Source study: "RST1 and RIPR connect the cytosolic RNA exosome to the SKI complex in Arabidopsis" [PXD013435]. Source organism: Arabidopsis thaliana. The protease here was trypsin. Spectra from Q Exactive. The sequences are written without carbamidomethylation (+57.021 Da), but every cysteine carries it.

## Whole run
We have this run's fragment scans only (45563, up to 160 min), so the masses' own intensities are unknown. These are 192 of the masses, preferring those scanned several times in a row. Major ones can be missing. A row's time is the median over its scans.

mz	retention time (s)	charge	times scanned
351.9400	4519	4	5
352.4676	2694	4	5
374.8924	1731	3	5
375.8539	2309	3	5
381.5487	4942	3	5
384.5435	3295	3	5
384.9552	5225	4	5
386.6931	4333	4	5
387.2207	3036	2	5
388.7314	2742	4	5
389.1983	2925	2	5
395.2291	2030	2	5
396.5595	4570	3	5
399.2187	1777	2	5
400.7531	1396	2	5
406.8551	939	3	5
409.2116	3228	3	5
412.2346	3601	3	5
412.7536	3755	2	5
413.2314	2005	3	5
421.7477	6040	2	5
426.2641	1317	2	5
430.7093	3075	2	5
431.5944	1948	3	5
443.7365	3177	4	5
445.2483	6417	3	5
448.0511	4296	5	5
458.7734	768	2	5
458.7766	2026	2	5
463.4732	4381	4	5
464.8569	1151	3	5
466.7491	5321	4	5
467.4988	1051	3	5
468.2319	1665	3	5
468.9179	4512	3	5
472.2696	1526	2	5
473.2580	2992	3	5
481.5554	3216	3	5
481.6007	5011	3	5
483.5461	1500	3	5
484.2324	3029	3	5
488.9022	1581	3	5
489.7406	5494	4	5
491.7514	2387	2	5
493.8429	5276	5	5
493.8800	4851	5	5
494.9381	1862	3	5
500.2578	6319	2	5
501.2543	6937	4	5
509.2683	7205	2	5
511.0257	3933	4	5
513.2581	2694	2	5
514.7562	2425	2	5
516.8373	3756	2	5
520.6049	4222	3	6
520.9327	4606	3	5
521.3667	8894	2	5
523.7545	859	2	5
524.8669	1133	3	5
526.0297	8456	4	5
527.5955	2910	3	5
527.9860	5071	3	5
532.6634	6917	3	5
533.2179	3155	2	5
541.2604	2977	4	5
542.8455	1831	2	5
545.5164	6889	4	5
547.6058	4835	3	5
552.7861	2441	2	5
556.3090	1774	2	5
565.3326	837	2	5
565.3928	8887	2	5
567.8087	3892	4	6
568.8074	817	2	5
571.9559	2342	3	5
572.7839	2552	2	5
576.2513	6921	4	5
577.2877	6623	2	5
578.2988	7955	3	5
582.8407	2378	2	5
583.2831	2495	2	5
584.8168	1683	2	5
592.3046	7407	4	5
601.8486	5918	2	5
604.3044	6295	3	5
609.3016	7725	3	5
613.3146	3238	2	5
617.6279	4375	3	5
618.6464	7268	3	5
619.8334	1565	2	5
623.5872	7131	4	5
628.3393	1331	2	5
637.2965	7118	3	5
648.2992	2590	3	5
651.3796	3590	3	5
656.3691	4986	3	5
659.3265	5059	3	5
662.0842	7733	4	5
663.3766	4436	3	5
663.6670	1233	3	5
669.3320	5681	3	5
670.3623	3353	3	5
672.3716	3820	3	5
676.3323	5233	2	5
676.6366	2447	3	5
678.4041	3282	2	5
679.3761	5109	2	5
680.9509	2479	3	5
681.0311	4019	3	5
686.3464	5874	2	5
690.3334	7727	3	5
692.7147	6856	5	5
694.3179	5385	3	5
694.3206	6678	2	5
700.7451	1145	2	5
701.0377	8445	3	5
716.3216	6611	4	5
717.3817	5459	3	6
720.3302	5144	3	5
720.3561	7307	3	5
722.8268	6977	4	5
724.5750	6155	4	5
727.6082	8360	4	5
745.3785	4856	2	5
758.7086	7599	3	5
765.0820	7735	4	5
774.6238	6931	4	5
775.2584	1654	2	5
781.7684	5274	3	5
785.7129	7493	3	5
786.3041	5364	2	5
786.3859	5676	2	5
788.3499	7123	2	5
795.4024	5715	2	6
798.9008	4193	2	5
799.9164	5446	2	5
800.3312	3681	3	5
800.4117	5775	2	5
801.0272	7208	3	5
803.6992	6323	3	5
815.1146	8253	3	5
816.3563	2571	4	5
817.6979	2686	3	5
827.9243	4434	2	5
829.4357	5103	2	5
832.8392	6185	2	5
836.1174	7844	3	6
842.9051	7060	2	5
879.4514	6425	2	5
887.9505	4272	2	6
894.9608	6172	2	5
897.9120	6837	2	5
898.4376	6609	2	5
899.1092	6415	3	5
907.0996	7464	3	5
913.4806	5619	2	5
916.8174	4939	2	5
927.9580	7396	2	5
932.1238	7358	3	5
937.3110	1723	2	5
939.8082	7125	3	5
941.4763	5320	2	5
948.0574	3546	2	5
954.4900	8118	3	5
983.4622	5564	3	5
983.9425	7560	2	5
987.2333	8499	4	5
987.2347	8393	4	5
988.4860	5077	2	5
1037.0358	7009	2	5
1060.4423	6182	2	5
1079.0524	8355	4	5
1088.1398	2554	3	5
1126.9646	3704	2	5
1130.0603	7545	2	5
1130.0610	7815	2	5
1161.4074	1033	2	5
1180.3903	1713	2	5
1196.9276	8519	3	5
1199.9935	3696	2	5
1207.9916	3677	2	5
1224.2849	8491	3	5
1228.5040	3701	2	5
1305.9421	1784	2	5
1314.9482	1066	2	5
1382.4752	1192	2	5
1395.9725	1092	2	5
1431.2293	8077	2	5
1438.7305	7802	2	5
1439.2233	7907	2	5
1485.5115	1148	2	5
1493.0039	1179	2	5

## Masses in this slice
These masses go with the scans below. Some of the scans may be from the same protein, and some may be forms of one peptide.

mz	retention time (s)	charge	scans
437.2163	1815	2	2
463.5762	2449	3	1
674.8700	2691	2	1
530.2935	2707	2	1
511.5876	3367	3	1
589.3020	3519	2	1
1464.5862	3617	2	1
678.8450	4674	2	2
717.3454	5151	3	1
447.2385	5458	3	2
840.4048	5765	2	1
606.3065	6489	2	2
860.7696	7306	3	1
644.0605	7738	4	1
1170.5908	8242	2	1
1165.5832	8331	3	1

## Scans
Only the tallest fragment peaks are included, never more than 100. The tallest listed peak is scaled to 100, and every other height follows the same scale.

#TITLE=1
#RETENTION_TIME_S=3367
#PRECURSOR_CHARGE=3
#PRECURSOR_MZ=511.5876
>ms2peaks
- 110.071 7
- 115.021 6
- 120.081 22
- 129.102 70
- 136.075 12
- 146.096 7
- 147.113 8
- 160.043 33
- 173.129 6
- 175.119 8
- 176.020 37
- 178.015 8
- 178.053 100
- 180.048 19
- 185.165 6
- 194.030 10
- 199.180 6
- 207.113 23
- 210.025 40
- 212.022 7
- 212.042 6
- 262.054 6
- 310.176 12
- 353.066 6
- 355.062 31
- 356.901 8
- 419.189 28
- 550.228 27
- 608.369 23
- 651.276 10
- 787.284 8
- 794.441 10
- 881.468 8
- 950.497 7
Ranked matches: {"RMMMTSGEAVKYK selected as M+1": "99%"}
Marked peaks: y1-H2O 129.10, Y immonium 136.08, y1 147.11, y2 310.18, b3 419.19, b4 550.23, y5 608.37, b5 651.28, y7 794.44, y8 881.47

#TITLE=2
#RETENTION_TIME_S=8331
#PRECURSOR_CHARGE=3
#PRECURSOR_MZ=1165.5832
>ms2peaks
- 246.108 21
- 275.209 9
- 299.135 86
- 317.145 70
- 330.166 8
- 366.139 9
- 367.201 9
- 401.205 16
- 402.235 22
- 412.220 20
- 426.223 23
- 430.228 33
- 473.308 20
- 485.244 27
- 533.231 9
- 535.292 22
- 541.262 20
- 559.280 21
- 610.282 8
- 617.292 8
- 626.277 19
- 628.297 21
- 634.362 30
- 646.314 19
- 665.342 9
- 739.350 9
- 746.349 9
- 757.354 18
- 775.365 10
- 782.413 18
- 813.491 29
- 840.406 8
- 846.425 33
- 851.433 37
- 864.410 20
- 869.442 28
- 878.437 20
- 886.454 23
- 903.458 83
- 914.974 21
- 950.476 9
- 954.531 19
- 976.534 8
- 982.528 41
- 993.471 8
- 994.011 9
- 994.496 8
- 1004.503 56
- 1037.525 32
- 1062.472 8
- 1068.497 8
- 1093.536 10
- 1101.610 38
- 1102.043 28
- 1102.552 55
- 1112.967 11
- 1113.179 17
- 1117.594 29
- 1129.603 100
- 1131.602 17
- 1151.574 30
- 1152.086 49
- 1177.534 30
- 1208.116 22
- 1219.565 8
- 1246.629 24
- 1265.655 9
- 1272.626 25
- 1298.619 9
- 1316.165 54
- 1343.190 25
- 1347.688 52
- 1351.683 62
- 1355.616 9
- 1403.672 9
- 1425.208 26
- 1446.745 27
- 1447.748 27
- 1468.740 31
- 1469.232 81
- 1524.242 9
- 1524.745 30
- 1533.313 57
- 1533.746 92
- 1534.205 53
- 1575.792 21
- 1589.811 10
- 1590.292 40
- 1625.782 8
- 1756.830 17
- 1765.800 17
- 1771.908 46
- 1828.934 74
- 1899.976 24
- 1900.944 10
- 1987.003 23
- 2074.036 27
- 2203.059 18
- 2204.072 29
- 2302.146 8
Ranked matches: {"SASAIESFASELVESSAGPVEVTELTGPDVMEKK": "90%"}
Marked peaks: b3 246.11, y2 275.21, b4-H2O 299.14, b4 317.15, internal IES 330.17, internal SAIE 401.21, a5 402.24, b5-H2O 412.22, b5 430.23, y4 535.29, b6-H2O 541.26, b6 559.28, b7-H2O 628.30, y5 634.36, b7 646.31, y12-H2O²⁺ 665.34, b8-H2O 775.37, y7 846.43, b9 864.41, y16²⁺ 886.45, y8 903.46, y17²⁺ 914.97, y18²⁺ 950.48, y19²⁺ 994.01, y9 1004.50, y20²⁺ 1037.53, b11-H2O 1062.47, y21-NH3²⁺ 1093.54, y21²⁺ 1102.04, y21²⁺ isotope 1102.55, y10 1117.59, y22²⁺ 1151.57, y23²⁺ 1208.12, y11 1246.63, y24²⁺ 1272.63, y25²⁺ 1316.17, y12 1347.69, y26²⁺ 1351.68, b14-H2O 1403.67, y27²⁺ 1425.21, y13 1446.75, y13 isotope 1447.75, y28²⁺ 1468.74, y28²⁺ isotope 1469.23, y29-H2O²⁺ 1524.24, y29-NH3²⁺ 1524.75, y14 1575.79, y30²⁺ 1589.81, y16 1771.91, y17 1828.93, y18 1899.98, y19 1987.00, y20 2074.04, y21 2203.06, y21 isotope 2204.07, y22 2302.15

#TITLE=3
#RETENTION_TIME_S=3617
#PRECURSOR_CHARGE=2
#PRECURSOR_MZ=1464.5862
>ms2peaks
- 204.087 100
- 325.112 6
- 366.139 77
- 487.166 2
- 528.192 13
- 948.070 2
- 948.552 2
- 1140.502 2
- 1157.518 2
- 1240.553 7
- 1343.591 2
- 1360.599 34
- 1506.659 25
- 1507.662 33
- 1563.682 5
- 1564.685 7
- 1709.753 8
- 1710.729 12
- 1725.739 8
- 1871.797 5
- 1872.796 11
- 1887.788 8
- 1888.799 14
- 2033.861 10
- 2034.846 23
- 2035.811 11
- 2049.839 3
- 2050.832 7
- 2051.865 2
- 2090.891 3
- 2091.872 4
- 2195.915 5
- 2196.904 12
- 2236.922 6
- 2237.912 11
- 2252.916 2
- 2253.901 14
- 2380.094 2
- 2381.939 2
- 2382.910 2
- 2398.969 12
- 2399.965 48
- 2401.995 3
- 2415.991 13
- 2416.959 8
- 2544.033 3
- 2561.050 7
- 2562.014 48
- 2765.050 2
Ranked matches: none found

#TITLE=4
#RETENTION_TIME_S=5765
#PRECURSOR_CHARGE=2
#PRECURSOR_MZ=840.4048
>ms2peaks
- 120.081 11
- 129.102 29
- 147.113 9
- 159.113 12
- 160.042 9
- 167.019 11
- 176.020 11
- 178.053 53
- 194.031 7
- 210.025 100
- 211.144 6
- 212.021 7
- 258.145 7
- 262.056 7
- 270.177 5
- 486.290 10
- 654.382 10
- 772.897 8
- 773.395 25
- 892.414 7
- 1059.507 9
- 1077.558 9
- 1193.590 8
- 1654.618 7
Ranked matches: none found

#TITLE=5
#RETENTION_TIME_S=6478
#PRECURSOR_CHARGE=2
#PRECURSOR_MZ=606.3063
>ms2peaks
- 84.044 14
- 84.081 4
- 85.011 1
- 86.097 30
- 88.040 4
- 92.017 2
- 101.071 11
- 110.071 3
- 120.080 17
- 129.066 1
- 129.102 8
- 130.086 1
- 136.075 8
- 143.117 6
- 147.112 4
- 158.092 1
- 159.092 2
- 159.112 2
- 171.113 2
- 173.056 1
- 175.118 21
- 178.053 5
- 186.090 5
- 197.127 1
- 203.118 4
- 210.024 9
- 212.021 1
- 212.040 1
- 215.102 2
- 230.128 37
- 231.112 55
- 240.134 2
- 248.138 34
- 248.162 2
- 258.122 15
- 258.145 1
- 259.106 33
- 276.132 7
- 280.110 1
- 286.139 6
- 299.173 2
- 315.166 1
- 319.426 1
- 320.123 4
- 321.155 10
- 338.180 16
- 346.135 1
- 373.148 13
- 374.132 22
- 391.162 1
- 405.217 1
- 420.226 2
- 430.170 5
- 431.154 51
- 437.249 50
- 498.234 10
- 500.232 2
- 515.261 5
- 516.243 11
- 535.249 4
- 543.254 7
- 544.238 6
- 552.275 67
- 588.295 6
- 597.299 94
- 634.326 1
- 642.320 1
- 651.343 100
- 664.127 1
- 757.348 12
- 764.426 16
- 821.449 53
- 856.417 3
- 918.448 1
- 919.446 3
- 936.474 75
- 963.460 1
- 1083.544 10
Ranked matches: {"QFDGLVDVYR": "99%"}
Marked peaks: Q-NH3 immonium 84.04, L/I immonium 86.10, D immonium 88.04, a1 101.07, F immonium 120.08, Y immonium 136.08, internal GL-CO 143.12, y1-NH3 158.09, internal GL 171.11, internal DG 173.06, y1 175.12, internal VD 215.10, a2 248.14, b2-H2O 258.12, b2-NH3 259.11, b2 276.13, internal DGL 286.14, internal FDG 320.12, y2-NH3 321.16, y2 338.18, b3-H2O 373.15, b3-NH3 374.13, b3 391.16, y3-NH3 420.23, b4-H2O 430.17, b4-NH3 431.15, y3 437.25, y4-NH3 535.25, b5-H2O 543.25, b5-NH3 544.24, y4 552.28, prec-H2O²⁺ 597.30, b6-H2O 642.32, y5 651.34, b7-H2O 757.35, y6 764.43, y7 821.45, b8-H2O 856.42, y8-NH3 919.45, y8 936.47, y9 1083.54

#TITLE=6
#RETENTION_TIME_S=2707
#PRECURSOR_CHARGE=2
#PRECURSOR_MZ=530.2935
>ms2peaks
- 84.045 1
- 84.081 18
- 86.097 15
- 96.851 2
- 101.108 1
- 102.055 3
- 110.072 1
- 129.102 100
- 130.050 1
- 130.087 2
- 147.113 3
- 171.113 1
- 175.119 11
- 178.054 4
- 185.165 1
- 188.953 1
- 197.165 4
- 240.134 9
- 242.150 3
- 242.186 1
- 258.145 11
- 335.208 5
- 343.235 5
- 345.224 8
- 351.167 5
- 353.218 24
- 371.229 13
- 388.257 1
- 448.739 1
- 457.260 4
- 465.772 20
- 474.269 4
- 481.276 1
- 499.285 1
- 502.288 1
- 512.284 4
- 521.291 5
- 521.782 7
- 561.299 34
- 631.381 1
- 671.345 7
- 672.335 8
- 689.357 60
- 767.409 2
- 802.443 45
Ranked matches: {"[+42.0106]-SKLQSEAVR": "99%"}
Marked peaks: E-H2O immonium 84.05, K-NH3 immonium 84.08, L/I immonium 86.10, K immonium 101.11, a1 102.06, b1 130.05, internal AV 171.11, y1 175.12, b2-H2O 240.13, internal LQ 242.15, internal KL 242.19, b2 258.15, a3 343.24, y3 345.22, b3-H2O 353.22, b3 371.23, y8-NH3²⁺ 457.26, y8²⁺ 465.77, y4 474.27, b4-H2O 481.28, b4 499.29, prec-H2O²⁺ 521.29, prec-NH3²⁺ 521.78, y5 561.30, y6-H2O 671.35, y6-NH3 672.34, y6 689.36, y7 802.44

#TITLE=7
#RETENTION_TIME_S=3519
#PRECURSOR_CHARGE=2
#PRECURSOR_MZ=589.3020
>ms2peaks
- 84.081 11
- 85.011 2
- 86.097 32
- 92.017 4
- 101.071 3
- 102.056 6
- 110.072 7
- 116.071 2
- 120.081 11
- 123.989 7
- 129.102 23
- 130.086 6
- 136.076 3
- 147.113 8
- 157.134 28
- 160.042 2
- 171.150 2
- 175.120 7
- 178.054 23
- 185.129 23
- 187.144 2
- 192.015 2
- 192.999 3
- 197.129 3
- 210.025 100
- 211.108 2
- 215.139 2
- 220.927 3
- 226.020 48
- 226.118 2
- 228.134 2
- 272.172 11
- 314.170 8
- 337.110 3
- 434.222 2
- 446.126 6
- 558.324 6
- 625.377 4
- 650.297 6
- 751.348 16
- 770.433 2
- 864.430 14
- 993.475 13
Ranked matches: {"ALELTSEEASK": "99%"}
Marked peaks: K-NH3 immonium 84.08, L/I immonium 86.10, E immonium 102.06, y1-H2O 129.10, y1-NH3 130.09, y1 147.11, a2 157.13, b2 185.13, b3 314.17, y4 434.22, y6 650.30, y7 751.35, y8 864.43, y9 993.48

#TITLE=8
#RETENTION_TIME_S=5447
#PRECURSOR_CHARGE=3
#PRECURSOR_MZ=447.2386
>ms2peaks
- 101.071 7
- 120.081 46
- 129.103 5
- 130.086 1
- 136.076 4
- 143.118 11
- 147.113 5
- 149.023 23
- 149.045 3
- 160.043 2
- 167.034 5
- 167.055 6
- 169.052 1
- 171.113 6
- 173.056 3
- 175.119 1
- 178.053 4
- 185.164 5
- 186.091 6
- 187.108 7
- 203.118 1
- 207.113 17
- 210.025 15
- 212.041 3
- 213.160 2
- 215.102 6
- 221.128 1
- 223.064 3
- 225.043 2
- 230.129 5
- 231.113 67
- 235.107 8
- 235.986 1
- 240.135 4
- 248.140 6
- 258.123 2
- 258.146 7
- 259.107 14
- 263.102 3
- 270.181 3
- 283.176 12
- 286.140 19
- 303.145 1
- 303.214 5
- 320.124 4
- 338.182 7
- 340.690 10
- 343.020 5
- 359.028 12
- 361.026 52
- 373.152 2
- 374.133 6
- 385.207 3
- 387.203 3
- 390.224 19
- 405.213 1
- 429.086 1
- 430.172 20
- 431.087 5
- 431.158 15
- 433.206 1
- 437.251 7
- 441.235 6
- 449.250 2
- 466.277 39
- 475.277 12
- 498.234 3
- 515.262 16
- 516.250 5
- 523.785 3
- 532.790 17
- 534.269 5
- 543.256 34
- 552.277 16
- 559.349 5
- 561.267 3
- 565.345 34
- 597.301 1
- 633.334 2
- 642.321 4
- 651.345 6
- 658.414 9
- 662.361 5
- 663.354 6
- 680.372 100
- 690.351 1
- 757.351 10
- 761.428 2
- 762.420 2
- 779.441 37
Compared with scan 5, this peptide measures about 128.10 Da heavier. Shifted by that mass: scan 5's y1 to 303.21 (y2 here), y2 to 466.28 (y3 here), y3 to 565.35 (y4 here), y4 to 680.37 (y5 here), y5 to 779.44 (y6 here).
Ranked matches: {"QFDGLVDVYRK": "99%"}
Marked peaks: a1 101.07, F immonium 120.08, y1-H2O 129.10, y1-NH3 130.09, Y immonium 136.08, internal GL-CO 143.12, y1 147.11, internal GL 171.11, internal DG 173.06, internal LV-CO 185.16, internal VD-CO 187.11, internal LV 213.16, internal VD 215.10, internal FD-CO 235.11, a2 248.14, b2-H2O 258.12, b2-NH3 259.11, internal FD 263.10, internal GLV 270.18, y4²⁺ 283.18, internal DGL 286.14, y2 303.21, internal FDG 320.12, y5²⁺ 340.69, b3-H2O 373.15, b3-NH3 374.13, internal DGLV 385.21, y6²⁺ 390.22, b4-H2O 430.17, b4-NH3 431.16, internal FDGL 433.21, prec-H2O³⁺ 441.24, y3-NH3 449.25, y3 466.28, y8²⁺ 475.28, y9-H2O²⁺ 523.79, y9²⁺ 532.79, internal DVYR 534.27, b5-H2O 543.26, b5 561.27, y4 565.35, b10²⁺ 597.30, b6-H2O 642.32, y5-H2O 662.36, y5 680.37, b7-H2O 757.35, y6-H2O 761.43, y6-NH3 762.42, y6 779.44

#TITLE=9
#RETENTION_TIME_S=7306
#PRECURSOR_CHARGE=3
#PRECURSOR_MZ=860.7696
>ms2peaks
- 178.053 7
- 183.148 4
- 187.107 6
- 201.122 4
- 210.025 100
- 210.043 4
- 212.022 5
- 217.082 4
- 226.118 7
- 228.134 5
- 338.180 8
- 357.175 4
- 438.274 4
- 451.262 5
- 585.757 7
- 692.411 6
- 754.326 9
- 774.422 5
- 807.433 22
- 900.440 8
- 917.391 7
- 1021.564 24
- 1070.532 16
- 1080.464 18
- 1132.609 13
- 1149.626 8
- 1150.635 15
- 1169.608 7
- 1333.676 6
Ranked matches: {"AAPQTKPMDSSESVQTLDQLIYR selected as M+2": "90%"}
Marked peaks: y2 338.18, internal LDQ 357.18, y3 451.26, y5 692.41, y6 807.43, y8 1021.56, y9-NH3 1132.61, y9 1149.63, y9 isotope 1150.64

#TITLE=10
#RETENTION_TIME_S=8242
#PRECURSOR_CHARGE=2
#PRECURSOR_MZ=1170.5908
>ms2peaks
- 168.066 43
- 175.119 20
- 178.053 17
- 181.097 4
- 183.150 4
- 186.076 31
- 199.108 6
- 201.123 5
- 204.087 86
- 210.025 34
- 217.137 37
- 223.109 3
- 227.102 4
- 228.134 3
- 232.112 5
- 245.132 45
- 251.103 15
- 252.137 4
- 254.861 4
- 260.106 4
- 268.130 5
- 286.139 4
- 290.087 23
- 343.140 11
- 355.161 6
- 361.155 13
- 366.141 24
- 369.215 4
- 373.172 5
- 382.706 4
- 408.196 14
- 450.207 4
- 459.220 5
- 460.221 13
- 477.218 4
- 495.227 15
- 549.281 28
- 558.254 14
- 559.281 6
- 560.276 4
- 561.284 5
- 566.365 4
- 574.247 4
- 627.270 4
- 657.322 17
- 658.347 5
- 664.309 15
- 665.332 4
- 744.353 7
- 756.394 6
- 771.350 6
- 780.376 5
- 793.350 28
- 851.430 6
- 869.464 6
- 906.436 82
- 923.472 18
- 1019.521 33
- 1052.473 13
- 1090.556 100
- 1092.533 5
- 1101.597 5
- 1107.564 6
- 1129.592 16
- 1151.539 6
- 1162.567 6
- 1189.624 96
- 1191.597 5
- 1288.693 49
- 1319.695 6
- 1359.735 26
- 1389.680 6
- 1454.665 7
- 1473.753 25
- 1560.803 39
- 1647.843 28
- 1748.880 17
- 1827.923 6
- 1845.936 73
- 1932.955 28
Ranked matches: {"MLYSPTSSNAVVAILEDCTIR": "90%"}
Marked peaks: y1 175.12, internal PT-H2O 181.10, internal PT 199.11, a2 217.14, internal YS-CO 223.11, b2 245.13, internal YS 251.10, internal SPT-H2O 268.13, internal SPT 286.14, internal SPTS 373.17, b3 408.20, b4-H2O 477.22, b4 495.23, y4 549.28, internal PTSSNA 558.25, y5 664.31, y6 793.35, y7 906.44, y17²⁺ 923.47, y8 1019.52, b10 1052.47, y9 1090.56, b11 1151.54, y10 1189.62, y11 1288.69, y12 1359.74, y14 1560.80, y15 1647.84, y16 1748.88, y17-H2O 1827.92, y17 1845.94, y18 1932.96

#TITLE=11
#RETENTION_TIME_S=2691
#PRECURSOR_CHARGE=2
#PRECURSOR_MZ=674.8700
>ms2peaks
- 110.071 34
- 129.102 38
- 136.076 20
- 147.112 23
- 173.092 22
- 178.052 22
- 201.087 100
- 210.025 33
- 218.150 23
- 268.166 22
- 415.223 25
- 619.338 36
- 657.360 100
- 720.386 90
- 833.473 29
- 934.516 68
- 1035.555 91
Ranked matches: {"EAITTITGKSEAK": "99%"}
Marked peaks: y1-H2O 129.10, y1 147.11, a2 173.09, b2 201.09, y2 218.15, b4 415.22, y6 619.34, y7 720.39, y8 833.47, y9 934.52, y10 1035.56

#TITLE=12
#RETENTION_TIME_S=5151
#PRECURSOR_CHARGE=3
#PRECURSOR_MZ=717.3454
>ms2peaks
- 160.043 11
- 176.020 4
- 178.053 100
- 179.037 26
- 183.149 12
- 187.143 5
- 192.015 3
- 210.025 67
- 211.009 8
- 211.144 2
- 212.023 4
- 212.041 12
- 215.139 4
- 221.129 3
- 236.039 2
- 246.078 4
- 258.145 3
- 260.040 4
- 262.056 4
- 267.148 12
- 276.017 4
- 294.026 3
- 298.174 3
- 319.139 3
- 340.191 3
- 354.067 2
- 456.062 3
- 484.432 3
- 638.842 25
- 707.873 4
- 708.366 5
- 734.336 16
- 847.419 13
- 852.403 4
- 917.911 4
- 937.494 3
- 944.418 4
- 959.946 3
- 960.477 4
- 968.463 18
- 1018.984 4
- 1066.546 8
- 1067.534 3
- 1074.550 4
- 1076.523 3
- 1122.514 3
Ranked matches: {"LTTMEENEKNLLSEENQK": "90%"}
Marked peaks: a2 187.14, b2 215.14, y2-NH3 258.15, b3-H2O 298.17, y6 734.34, y7 847.42, y14²⁺ 852.40, y15²⁺ 917.91, y16-NH3²⁺ 959.95, y16²⁺ 968.46, y17²⁺ 1018.98, y9 1074.55

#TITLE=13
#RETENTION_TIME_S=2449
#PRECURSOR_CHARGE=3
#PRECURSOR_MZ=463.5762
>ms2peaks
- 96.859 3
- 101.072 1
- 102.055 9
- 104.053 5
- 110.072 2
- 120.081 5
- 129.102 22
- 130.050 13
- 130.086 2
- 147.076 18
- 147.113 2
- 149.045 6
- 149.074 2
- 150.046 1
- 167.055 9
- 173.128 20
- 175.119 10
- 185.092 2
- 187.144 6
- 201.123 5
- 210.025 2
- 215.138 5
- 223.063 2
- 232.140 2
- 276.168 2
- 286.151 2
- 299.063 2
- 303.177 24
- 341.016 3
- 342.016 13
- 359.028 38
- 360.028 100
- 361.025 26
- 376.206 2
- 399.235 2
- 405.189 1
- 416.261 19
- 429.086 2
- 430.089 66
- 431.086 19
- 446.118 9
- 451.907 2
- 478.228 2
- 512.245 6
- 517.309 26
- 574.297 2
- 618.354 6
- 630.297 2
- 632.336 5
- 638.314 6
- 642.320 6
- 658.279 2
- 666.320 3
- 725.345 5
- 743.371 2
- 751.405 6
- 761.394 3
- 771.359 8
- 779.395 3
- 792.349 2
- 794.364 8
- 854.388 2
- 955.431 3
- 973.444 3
Ranked matches: {"LERENETTLAGR": "99%"}
Marked peaks: E immonium 102.06, y1 175.12, a2 215.14, y2 232.14, y3-NH3 286.15, y3 303.18, b3 399.24, y4 416.26, b8-H2O²⁺ 478.23, y5 517.31, y6 618.35, y11²⁺ 638.31, b5 642.32, a6 743.37, b6 771.36

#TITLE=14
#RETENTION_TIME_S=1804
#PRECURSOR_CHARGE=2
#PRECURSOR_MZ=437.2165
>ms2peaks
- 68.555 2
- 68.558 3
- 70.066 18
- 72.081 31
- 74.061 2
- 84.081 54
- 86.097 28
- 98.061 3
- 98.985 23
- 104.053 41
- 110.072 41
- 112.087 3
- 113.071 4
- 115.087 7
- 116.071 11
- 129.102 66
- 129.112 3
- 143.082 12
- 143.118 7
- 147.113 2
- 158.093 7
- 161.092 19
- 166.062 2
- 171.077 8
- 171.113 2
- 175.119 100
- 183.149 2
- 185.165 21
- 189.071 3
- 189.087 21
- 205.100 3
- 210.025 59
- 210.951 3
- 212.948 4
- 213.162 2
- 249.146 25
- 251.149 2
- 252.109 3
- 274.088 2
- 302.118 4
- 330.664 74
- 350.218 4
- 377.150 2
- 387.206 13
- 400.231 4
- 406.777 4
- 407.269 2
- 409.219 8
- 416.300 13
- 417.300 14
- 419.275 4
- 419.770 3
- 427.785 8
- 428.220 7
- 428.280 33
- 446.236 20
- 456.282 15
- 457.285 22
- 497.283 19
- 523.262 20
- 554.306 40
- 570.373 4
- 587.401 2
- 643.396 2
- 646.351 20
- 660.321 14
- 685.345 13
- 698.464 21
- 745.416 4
Ranked matches: {"STMGPPQR": "99%"}
Marked peaks: P immonium 70.07, T immonium 74.06, M immonium 104.05, R-NH3 immonium 112.09, R immonium 129.11, y1-NH3 158.09, a2 161.09, b2-H2O 171.08, y1 175.12, b2 189.09, y4²⁺ 249.15, b3-H2O 302.12, b4 377.15, y3 400.23, y4 497.28, y5 554.31, y6 685.35

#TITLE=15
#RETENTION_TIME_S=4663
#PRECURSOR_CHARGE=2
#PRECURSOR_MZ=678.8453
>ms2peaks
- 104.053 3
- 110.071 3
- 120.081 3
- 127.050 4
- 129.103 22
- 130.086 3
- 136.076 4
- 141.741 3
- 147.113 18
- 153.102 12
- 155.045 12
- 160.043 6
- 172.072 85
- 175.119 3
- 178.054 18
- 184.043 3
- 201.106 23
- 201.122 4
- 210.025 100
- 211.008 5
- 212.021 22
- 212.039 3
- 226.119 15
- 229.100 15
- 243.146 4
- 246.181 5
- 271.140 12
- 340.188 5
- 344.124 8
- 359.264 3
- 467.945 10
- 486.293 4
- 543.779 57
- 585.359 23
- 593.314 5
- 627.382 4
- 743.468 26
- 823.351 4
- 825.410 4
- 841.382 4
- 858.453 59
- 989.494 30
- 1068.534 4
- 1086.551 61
Ranked matches: {"GNVPMN[+0.9840]GTPEIVK": "95%"}
Marked peaks: M immonium 104.05, y1-H2O 129.10, y1-NH3 130.09, y1 147.11, b2-NH3 155.05, b2 172.07, internal PM-CO 201.11, internal PM 229.10, a3 243.15, y2 246.18, b3 271.14, internal PEI 340.19, internal PMN[+0.9840] 344.12, y3 359.26, y10²⁺ 543.78, y5 585.36, y11²⁺ 593.31, y8 858.45, y9 989.49, y10-H2O 1068.53, y10 1086.55

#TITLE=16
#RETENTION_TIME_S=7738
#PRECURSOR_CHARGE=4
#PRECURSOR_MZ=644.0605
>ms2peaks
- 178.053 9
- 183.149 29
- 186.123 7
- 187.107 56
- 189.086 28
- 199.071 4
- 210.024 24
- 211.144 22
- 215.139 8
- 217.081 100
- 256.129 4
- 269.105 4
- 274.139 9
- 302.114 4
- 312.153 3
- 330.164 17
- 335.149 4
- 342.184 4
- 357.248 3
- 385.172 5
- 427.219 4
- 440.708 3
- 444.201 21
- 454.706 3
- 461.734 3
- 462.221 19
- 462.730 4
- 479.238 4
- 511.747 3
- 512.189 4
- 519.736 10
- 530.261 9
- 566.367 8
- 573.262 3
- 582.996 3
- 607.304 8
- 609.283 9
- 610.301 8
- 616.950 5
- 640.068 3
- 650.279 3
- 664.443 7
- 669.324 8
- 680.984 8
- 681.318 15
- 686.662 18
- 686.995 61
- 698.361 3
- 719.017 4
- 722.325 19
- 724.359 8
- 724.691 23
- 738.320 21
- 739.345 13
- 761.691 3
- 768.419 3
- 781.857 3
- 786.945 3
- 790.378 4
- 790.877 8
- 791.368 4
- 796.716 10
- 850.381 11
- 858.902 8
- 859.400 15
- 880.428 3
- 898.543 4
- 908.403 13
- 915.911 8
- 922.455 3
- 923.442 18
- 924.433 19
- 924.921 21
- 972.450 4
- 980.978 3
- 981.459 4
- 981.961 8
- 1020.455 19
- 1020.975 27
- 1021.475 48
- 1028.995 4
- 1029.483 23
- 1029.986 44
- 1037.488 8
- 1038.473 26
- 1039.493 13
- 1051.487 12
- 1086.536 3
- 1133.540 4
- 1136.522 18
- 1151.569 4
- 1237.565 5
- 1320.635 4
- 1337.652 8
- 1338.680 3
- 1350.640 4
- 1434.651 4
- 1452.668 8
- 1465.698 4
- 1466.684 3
Ranked matches: no confident match

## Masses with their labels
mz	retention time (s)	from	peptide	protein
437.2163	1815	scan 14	STMGPPQR	RPL10AA (or a close relative)
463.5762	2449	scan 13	LERENETTLAGR	CALS1 (or a close relative)
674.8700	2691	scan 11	EAITTITGKSEAK	RPL10AA
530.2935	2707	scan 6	[+42.0106]-SKLQSEAVR	RPL10AA (or a close relative)
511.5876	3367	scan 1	RMMMTSGEAVKYK selected as M+1	AAC1 (or a close relative)
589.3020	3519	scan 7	ALELTSEEASK	CALS1
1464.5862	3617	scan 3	unlabelled	-
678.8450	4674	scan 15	GNVPMN[+0.9840]GTPEIVK	PDIL2-3
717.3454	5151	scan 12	LTTMEENEKNLLSEENQK	TWD40-1
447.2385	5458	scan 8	QFDGLVDVYRK	AAC1
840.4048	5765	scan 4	unlabelled	-
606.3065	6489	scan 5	QFDGLVDVYR	AAC1
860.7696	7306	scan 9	AAPQTKPMDSSESVQTLDQLIYR selected as M+2	CALS1
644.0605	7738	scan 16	unlabelled	-
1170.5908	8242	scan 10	MLYSPTSSNAVVAILEDCTIR	TWD40-1
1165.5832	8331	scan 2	SASAIESFASELVESSAGPVEVTELTGPDVMEKK	PDIL2-3

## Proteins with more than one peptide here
- Scans 1, 5 and 8: 3 peptides of ADP,ATP carrier protein 1, mitochondrial (AAC1, P31167). These scans cover residues 228-238 and 313-325 of its 381 residues. 1 of the peptides could also come from a close relative.
- Scans 2 and 15: 2 peptides of Protein disulfide-isomerase 2-3 (PDIL2-3, O48773). These scans cover residues 256-289 and 393-405 of its 440 residues.
- Scans 6, 11 and 14: 3 peptides of Large ribosomal subunit protein uL1z (RPL10AA, Q8VZB9). These scans cover residues 2-23 and 207-214 of its 216 residues. 2 of the peptides could also come from a close relative.
- Scans 7, 9 and 13: 3 peptides of Callose synthase 1 (CALS1, Q9AUE0). These scans cover residues 94-105, 1191-1201 and 1282-1304 of its 1950 residues. 1 of the peptides could also come from a close relative.
- Scans 10 and 12: 2 peptides of Transducin/WD40 repeat-like superfamily protein (TWD40-1, F4J0P2). These scans cover residues 67-87 and 586-603 of its 1614 residues.